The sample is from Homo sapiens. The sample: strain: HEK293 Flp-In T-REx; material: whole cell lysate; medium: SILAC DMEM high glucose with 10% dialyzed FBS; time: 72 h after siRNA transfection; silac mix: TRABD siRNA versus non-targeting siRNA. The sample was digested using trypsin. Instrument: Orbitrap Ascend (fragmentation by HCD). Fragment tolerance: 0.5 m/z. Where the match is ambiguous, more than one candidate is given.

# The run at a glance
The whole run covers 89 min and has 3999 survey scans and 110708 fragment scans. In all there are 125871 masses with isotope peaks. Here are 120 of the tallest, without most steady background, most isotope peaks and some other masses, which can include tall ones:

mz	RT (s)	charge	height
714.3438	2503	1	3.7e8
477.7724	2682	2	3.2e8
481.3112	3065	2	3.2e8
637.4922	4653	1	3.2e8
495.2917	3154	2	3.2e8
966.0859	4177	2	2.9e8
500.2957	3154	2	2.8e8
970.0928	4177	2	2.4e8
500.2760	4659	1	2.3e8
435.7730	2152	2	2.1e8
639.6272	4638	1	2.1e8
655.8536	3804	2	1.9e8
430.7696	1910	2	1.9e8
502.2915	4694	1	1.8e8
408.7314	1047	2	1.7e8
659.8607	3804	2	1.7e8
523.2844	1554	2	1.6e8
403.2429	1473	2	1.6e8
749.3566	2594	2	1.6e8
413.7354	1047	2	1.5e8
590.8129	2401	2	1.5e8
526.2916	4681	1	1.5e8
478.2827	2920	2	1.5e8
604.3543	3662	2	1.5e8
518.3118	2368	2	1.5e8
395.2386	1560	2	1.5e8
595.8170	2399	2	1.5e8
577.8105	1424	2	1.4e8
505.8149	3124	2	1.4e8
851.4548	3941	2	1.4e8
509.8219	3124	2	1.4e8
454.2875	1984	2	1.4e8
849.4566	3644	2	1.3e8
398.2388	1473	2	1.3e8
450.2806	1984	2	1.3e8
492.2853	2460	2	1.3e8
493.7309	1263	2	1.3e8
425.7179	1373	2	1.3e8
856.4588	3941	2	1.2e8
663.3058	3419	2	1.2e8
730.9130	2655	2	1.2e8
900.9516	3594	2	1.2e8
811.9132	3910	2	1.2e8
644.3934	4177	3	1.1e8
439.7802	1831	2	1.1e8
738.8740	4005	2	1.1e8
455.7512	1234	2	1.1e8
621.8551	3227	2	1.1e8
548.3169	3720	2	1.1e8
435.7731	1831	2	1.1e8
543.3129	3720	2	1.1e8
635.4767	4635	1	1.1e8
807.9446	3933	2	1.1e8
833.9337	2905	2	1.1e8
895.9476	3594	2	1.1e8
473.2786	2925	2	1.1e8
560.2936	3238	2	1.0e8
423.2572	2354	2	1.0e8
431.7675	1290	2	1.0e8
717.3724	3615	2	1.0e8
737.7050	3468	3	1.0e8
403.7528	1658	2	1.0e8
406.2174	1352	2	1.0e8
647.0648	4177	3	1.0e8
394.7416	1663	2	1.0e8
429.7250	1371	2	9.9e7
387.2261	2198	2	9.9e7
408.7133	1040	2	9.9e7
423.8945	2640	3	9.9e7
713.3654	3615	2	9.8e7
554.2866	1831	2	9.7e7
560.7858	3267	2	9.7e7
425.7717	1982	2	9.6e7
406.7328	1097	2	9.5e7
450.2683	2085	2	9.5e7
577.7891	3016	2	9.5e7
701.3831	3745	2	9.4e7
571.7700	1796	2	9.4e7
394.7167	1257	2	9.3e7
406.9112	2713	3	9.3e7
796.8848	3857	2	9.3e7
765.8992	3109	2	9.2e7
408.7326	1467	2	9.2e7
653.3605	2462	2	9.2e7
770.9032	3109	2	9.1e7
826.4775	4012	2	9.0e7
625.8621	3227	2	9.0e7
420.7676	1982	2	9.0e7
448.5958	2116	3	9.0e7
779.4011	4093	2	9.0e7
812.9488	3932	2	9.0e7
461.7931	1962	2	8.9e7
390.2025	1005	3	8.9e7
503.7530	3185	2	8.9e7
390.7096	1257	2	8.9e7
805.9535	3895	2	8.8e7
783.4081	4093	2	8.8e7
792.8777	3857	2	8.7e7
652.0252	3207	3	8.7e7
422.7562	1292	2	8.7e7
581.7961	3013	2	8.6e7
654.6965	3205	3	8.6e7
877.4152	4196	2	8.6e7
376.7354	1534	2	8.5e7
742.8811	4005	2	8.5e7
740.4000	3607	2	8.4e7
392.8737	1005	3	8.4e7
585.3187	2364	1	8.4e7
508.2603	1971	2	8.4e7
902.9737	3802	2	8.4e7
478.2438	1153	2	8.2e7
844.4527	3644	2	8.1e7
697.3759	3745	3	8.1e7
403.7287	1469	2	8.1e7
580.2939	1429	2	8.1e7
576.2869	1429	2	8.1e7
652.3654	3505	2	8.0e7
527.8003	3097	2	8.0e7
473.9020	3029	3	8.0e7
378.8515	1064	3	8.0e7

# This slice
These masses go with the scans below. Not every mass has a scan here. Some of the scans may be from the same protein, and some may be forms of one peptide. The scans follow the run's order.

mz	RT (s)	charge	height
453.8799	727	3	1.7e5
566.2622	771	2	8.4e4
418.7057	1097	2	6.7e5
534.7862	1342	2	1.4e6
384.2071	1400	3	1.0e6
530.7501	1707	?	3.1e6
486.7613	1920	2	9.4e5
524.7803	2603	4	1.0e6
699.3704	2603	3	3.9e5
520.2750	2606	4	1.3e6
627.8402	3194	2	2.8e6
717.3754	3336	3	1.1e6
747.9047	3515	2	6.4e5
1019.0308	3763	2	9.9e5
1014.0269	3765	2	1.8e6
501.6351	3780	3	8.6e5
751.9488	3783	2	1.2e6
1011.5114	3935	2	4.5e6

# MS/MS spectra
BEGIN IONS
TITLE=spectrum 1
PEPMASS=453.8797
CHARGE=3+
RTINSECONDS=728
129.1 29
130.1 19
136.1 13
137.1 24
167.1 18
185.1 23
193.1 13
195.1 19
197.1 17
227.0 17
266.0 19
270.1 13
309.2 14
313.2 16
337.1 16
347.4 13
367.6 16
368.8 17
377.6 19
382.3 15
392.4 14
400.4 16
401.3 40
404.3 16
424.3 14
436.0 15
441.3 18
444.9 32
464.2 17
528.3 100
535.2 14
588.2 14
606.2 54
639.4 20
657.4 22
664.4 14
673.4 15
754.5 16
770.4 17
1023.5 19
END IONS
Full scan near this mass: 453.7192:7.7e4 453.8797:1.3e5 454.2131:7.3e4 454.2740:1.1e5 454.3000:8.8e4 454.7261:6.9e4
Peptide matches:
#1 AAGHPGDPESQQR[Label:13C(6)15N(4)], probability 99%
From: Talin-1 (TLN1, Q9Y490)
Assignments: {"167.1": "y1-H2O", "185.1": "y1", "309.2": "a4", "313.2": "y2", "337.1": "b4", "368.8": "y6-H2O++", "377.6": "y6++", "424.3": "y3-NH3", "441.3": "y3", "464.2": "y8++", "528.3": "y4", "588.2": "b12++ or b7-H2O", "606.2": "b7", "639.4": "y5-H2O", "657.4": "y5", "754.5": "y6", "1023.5": "y9"}

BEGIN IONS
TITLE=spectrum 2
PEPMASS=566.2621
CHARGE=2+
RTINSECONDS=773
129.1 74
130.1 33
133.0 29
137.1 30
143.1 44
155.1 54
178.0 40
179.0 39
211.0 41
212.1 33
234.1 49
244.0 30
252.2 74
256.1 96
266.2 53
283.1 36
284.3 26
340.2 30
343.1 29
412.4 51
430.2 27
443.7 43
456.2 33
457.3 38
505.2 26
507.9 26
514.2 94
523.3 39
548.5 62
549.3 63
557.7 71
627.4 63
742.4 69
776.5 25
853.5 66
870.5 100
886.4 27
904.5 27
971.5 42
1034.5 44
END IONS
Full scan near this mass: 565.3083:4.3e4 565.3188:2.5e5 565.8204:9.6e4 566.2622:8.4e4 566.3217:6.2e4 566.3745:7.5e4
Peptide matches:
#1 C[Carbamidomethyl]TQDLGNSTK[Label:13C(6)15N(2)], probability 99%
From: Talin-1 (TLN1, Q9Y490)
Assignments: {"133.0": "a1", "137.1": "y1-H2O", "155.1": "y1", "234.1": "a2", "244.0": "b2-H2O", "256.1": "y2", "343.1": "y3", "457.3": "y4", "505.2": "b4", "514.2": "y5", "627.4": "y6", "742.4": "y7", "870.5": "y8", "971.5": "y9"}

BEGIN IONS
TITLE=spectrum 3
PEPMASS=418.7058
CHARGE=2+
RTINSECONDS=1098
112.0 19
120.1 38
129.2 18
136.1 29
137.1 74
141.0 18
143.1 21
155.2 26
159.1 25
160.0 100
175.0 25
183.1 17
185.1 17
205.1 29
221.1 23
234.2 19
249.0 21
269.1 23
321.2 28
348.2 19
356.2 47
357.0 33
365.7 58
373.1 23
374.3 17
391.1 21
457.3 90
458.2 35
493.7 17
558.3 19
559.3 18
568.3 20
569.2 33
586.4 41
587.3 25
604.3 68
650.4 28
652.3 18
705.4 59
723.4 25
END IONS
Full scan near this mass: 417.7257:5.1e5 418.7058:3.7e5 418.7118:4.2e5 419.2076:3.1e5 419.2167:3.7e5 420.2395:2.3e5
Peptide matches:
#1 MTFTSNK[Label:13C(6)15N(2)], probability 99%
From: Cytosolic acyl coenzyme A thioester hydrolase (ACOT7, O00154) (or a close relative)
Assignments: {"120.1": "Imm-F", "137.1": "y1-H2O", "155.2": "y1", "205.1": "a2", "269.1": "y2", "356.2": "y3", "457.3": "y4", "458.2": "y4 M+1", "568.3": "b5", "604.3": "y5", "705.4": "y6"}

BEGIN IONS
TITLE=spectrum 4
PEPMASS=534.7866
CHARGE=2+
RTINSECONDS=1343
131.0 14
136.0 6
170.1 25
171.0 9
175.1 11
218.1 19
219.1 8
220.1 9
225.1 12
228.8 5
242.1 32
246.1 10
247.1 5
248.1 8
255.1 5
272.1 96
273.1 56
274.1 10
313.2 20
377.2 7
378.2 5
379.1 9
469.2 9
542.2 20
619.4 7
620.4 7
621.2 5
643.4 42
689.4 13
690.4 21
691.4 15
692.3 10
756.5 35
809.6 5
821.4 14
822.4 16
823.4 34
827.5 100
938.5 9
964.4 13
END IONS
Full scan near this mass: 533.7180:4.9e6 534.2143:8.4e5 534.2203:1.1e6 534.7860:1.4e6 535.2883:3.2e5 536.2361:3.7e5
Peptide matches:
#1 LQALTGNEGR[Label:13C(6)15N(4)], probability 99%
From: Anamorsin (CIAPIN1, Q6FI81)
Assignments: {"225.1": "b2-NH3 or y2-NH3", "242.1": "y2 or b2", "272.1": "y5++", "313.2": "b3", "379.1": "y7++", "542.2": "y5", "643.4": "y6", "756.5": "y7", "827.5": "y8", "938.5": "y9-NH3"}

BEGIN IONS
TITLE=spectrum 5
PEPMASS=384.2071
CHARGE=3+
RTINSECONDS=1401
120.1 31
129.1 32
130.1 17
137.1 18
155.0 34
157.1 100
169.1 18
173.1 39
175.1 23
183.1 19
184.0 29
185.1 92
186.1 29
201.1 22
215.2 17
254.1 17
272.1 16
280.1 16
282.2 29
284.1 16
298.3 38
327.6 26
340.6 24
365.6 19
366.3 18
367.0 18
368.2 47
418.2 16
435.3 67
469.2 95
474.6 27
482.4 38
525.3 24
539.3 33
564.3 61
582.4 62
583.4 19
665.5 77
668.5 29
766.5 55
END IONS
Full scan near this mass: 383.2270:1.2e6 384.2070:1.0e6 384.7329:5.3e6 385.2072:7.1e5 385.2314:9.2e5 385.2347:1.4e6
Peptide matches:
#1 ALEATTEHIR[Label:13C(6)15N(4)], probability 99%
From: Talin-1 (TLN1, Q9Y490)
Assignments: {"157.1": "a2", "185.1": "y1 or b2", "280.1": "y7+++ or y2-H2O", "298.3": "y2", "418.2": "y3-NH3 or b8-H2O++", "435.3": "y3", "564.3": "y4", "665.5": "y5", "766.5": "y6"}

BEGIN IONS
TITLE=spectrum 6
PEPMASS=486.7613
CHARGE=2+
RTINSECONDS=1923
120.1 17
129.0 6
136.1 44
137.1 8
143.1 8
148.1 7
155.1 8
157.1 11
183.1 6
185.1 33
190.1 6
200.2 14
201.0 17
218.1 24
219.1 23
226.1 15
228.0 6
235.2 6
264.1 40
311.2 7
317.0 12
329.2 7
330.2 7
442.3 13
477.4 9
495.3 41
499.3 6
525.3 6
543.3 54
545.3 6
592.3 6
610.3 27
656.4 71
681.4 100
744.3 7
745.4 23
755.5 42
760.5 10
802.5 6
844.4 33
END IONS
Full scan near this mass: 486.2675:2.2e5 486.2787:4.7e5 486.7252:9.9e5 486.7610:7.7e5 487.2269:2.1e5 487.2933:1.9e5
Peptide matches:
#1 GC[Carbamidomethyl]VITISGR[Label:13C(6)15N(4)], probability 99%
From: Cytosolic acyl coenzyme A thioester hydrolase (ACOT7, O00154)
Assignments: {"185.1": "y1", "190.1": "a2", "200.2": "b2-H2O", "201.0": "b2-NH3", "218.1": "b2", "311.2": "y3-H2O", "317.0": "b3", "329.2": "y3", "442.3": "y4", "525.3": "y5-H2O", "543.3": "y5", "656.4": "y6", "755.5": "y7"}

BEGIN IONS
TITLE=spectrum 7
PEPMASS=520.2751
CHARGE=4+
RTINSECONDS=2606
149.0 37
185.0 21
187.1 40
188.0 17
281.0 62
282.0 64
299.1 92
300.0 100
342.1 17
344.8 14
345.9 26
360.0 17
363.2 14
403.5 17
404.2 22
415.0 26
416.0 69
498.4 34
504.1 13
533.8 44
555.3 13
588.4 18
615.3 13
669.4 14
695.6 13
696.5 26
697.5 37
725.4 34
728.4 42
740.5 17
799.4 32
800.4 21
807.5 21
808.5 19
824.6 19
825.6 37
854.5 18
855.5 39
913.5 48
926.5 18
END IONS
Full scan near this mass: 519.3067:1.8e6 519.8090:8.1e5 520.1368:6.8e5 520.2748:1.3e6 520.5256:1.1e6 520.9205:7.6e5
Peptide matches:
#1 IMRPDDANVAGNVHGGTILK, probability 90%
From: Cytosolic acyl coenzyme A thioester hydrolase (ACOT7, O00154)
Assignments: {"363.2": "y7++", "498.4": "b4 or y10++", "533.8": "y11++", "588.4": "y6", "725.4": "y7", "728.4": "b6", "799.4": "b7", "800.4": "b7 M+1", "807.5": "y8-NH3", "824.6": "y8", "913.5": "b8"}

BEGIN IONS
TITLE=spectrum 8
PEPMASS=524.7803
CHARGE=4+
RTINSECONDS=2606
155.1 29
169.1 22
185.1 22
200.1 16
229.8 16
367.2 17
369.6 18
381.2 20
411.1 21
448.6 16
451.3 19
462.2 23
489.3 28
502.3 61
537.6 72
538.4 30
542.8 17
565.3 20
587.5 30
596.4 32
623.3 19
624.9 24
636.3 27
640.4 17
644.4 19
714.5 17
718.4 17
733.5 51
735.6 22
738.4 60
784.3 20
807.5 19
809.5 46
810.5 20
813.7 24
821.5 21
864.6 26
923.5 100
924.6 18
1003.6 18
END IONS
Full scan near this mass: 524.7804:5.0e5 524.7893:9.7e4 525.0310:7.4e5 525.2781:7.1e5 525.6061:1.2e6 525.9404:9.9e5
Peptide matches:
#1 IMR[Label:13C(6)15N(4)]PDDANVAGNVHGGTILK[Label:13C(6)15N(2)], probability 99%
From: Cytosolic acyl coenzyme A thioester hydrolase (ACOT7, O00154)
Assignments: {"155.1": "y1", "367.2": "y7++", "381.2": "y3", "411.1": "b3", "462.2": "b8++", "502.3": "y10++", "537.6": "y11++", "587.5": "y12++", "596.4": "y6", "623.3": "b5", "644.4": "y13++", "733.5": "y7", "738.4": "b6", "809.5": "b7", "810.5": "b7 M+1", "923.5": "b8", "924.6": "b8 M+1", "1003.6": "y10"}

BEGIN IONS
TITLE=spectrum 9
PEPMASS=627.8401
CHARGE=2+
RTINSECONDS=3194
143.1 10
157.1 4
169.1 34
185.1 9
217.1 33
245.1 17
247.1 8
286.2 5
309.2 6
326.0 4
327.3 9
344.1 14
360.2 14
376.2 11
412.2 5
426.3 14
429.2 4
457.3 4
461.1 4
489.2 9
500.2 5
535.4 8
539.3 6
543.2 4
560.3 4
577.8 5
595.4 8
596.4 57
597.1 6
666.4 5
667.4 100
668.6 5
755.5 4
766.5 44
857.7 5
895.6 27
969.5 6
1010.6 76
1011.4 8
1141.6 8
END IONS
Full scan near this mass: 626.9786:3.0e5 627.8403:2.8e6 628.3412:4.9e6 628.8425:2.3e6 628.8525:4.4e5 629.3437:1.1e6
Peptide matches:
#1 LMDEVAGIVAAR[Label:13C(6)15N(4)], probability 99%
From: Cytosolic acyl coenzyme A thioester hydrolase (ACOT7, O00154)
Assignments: {"185.1": "y1", "217.1": "a2", "245.1": "b2", "309.2": "y3-H2O", "327.3": "y3", "360.2": "b3", "426.3": "y4", "461.1": "a4", "489.2": "b4", "539.3": "y5", "560.3": "a5", "596.4": "y6", "667.4": "y7", "668.6": "y7 M+1", "766.5": "y8", "895.6": "y9", "1010.6": "y10", "1011.4": "y10 M+1", "1141.6": "y11"}

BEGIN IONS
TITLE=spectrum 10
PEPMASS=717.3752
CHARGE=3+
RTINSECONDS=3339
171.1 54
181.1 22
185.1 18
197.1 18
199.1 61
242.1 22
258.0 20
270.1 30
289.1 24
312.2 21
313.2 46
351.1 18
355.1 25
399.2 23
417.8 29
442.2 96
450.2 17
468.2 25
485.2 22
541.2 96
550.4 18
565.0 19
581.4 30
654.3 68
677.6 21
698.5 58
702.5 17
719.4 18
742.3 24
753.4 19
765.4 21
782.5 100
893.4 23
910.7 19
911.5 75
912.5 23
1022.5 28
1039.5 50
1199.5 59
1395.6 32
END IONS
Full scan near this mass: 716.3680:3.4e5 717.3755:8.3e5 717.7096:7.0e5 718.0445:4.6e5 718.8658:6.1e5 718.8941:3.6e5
Peptide matches:
#1 VVAPTISSPVC[Carbamidomethyl]QEQLVEAGR[Label:13C(6)15N(4)], probability 99%
From: Talin-1 (TLN1, Q9Y490)
Assignments: {"171.1": "a2", "181.1": "b2-H2O", "185.1": "y1", "199.1": "b2", "242.1": "y2", "270.1": "b3", "313.2": "y3", "442.2": "y4", "450.2": "b5-H2O", "468.2": "b5", "541.2": "y5", "581.4": "b6", "654.3": "y6", "698.5": "y12++", "742.3": "y13++", "765.4": "y7-NH3", "782.5": "y7", "893.4": "y8-H2O", "910.7": "b17-H2O++", "911.5": "y8", "912.5": "y8 M+1", "1022.5": "y9-NH3", "1039.5": "y9", "1199.5": "y10", "1395.6": "y12"}

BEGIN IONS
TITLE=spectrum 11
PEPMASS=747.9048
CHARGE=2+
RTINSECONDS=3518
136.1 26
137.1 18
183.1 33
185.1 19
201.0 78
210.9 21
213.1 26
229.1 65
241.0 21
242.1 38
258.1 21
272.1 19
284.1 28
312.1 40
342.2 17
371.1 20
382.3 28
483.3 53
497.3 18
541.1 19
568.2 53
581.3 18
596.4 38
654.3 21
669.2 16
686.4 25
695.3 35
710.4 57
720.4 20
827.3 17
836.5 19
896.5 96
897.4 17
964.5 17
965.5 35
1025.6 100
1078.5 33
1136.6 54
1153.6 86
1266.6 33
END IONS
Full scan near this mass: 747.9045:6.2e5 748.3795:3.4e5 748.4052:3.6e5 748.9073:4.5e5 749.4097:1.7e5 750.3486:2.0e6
Peptide matches:
#1 EVIQEWNLTNIK[Label:13C(6)15N(2)], probability 99%
From: Talin-1 (TLN1, Q9Y490)
Assignments: {"201.0": "a2", "229.1": "b2", "342.2": "b3", "382.3": "y3", "483.3": "y4", "581.3": "b5-H2O", "596.4": "y5", "710.4": "y6", "896.5": "y7", "897.4": "y7 M+1", "1025.6": "y8", "1136.6": "y9-NH3", "1153.6": "y9", "1266.6": "y10"}

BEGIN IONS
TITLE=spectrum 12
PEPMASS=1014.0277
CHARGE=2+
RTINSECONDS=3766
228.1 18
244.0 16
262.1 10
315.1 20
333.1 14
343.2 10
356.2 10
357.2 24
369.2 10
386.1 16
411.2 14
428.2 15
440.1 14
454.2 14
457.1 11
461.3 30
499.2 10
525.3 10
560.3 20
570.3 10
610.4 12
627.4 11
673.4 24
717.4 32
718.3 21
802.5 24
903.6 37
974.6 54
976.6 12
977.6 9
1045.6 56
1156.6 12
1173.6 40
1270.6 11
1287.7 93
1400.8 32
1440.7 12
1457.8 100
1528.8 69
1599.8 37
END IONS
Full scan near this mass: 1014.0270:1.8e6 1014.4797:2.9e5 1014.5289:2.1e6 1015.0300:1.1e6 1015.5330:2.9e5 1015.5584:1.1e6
Peptide matches:
#1 LNEAAAGLNQAATELVQASR, probability 99%
From: Talin-1 (TLN1, Q9Y490)
Assignments: {"228.1": "b2", "262.1": "y2", "315.1": "y3-H2O", "333.1": "y3", "357.2": "b3", "411.2": "b4-NH3", "428.2": "b4", "461.3": "y4", "499.2": "b5", "560.3": "y5", "570.3": "b6", "610.4": "b7-NH3", "627.4": "b7", "673.4": "y6", "802.5": "y7", "903.6": "y8", "974.6": "y9", "1045.6": "y10", "1156.6": "y11-NH3", "1173.6": "y11", "1270.6": "y12-NH3", "1287.7": "y12", "1400.8": "y13", "1440.7": "y14-NH3", "1457.8": "y14", "1528.8": "y15", "1599.8": "y16"}

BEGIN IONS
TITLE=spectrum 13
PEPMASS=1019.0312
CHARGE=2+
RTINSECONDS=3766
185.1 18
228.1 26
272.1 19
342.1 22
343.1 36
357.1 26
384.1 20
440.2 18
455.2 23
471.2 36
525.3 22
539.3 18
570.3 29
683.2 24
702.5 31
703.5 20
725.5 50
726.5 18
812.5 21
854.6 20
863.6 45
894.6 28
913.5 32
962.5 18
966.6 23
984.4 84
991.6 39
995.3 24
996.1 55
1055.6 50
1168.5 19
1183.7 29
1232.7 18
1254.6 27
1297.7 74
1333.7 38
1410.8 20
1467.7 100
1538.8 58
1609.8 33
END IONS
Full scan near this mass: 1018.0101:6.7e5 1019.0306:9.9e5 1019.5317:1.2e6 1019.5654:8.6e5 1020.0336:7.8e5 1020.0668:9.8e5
Compared with scan 12, the neutral mass is about 10.01 Da heavier. The peaks in common include scan 12's b2 and b3. Moved by the same mass: scan 12's y2 to 272.1, y3 to 343.1, y4 to 471.2, y7 to 812.5, y8 to 913.5.
Peptide matches:
#1 LNEAAAGLNQAATELVQASR[Label:13C(6)15N(4)], probability 99%
From: Talin-1 (TLN1, Q9Y490)
Assignments: {"185.1": "y1", "228.1": "b2", "272.1": "y2", "343.1": "y3", "357.1": "b3", "471.2": "y4", "570.3": "b6 or y5", "725.5": "y14-H2O++", "812.5": "y7", "913.5": "y8", "962.5": "y19++", "984.4": "y9", "1055.6": "y10", "1183.7": "y11", "1297.7": "y12", "1410.8": "y13", "1467.7": "y14", "1538.8": "y15", "1609.8": "y16"}

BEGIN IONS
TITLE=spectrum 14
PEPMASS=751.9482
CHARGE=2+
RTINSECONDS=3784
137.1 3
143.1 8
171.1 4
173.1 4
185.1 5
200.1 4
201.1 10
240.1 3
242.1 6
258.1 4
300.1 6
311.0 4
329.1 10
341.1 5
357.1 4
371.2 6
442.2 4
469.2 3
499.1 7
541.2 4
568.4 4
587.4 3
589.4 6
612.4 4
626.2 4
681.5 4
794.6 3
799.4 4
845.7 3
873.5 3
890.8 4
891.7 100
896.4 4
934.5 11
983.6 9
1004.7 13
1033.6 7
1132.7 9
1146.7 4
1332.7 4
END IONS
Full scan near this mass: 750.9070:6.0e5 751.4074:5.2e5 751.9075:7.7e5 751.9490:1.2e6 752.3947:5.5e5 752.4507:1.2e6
Peptide matches:
#1 AVAEQIPLLVQGVR[Label:13C(6)15N(4)], probability 99%
From: Talin-1 (TLN1, Q9Y490)
Assignments: {"143.1": "a2", "171.1": "b2", "185.1": "y1", "242.1": "b3", "341.1": "y3", "371.2": "b4", "469.2": "y4", "499.1": "b5", "568.4": "y5", "612.4": "b6", "681.5": "y6", "794.6": "y7", "873.5": "y8-H2O", "891.7": "y8", "1004.7": "y9", "1132.7": "y10", "1332.7": "y12"}

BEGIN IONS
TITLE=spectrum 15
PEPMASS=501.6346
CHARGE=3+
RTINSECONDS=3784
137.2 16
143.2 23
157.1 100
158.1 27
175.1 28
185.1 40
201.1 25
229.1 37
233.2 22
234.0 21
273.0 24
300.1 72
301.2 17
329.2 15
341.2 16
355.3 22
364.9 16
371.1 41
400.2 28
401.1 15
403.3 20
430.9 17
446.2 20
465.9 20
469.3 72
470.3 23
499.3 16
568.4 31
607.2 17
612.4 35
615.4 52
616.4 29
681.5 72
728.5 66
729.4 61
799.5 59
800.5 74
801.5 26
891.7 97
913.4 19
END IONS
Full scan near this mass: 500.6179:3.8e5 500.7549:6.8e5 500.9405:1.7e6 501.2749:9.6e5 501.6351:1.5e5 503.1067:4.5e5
The same neutral mass as scan 14, at another charge and at about the same time. The peaks in common include scan 14's b5, b6, y1, y3, y4, y5, y6 and y8.
Peptide matches:
#1 AVAEQIPLLVQGVR[Label:13C(6)15N(4)], probability 99%
From: Talin-1 (TLN1, Q9Y490)
Assignments: {"143.2": "a2", "185.1": "y1", "341.2": "y3", "355.3": "b7++", "371.1": "b4", "446.2": "y8++", "469.3": "y4", "470.3": "y4 M+1", "499.3": "b5", "568.4": "y5", "612.4": "b6", "681.5": "y6", "891.7": "y8"}

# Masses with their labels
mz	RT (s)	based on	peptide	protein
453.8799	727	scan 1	AAGHPGDPESQQR[Label:13C(6)15N(4)]	TLN1
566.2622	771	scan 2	C[Carbamidomethyl]TQDLGNSTK[Label:13C(6)15N(2)]	TLN1
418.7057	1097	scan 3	MTFTSNK[Label:13C(6)15N(2)]	ACOT7 (or a close relative)
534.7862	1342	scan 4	LQALTGNEGR[Label:13C(6)15N(4)]	CIAPIN1
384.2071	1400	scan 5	ALEATTEHIR[Label:13C(6)15N(4)]	TLN1
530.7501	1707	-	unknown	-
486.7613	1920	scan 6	GC[Carbamidomethyl]VITISGR[Label:13C(6)15N(4)]	ACOT7
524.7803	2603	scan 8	IMR[Label:13C(6)15N(4)]PDDANVAGNVHGGTILK[Label:13C(6)15N(2)]	ACOT7
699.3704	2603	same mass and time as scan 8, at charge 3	IMR[Label:13C(6)15N(4)]PDDANVAGNVHGGTILK[Label:13C(6)15N(2)]	ACOT7
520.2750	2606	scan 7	IMRPDDANVAGNVHGGTILK	ACOT7
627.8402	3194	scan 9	LMDEVAGIVAAR[Label:13C(6)15N(4)]	ACOT7
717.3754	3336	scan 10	VVAPTISSPVC[Carbamidomethyl]QEQLVEAGR[Label:13C(6)15N(4)]	TLN1
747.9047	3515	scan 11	EVIQEWNLTNIK[Label:13C(6)15N(2)]	TLN1
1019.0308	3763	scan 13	LNEAAAGLNQAATELVQASR[Label:13C(6)15N(4)]	TLN1
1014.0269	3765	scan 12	LNEAAAGLNQAATELVQASR	TLN1
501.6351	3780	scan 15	AVAEQIPLLVQGVR[Label:13C(6)15N(4)]	TLN1
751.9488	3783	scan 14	AVAEQIPLLVQGVR[Label:13C(6)15N(4)]	TLN1
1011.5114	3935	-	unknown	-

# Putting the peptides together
- Scans 1, 2, 5, 10, 11, 12, 13, 14 and 15: 7 peptides of Talin-1 (TLN1, Q9Y490). These scans cover residues 346-357, 722-741, 958-971, 1087-1096, 1172-1184, 1242-1261 and 2145-2154 of its 2541 residues.
- Scans 3, 6, 7, 8 and 9: 4 peptides of Cytosolic acyl coenzyme A thioester hydrolase (ACOT7, O00154). These scans cover residues 59-78, 253-264 and 287-302 of its 380 residues. 1 of the peptides could also come from a close relative.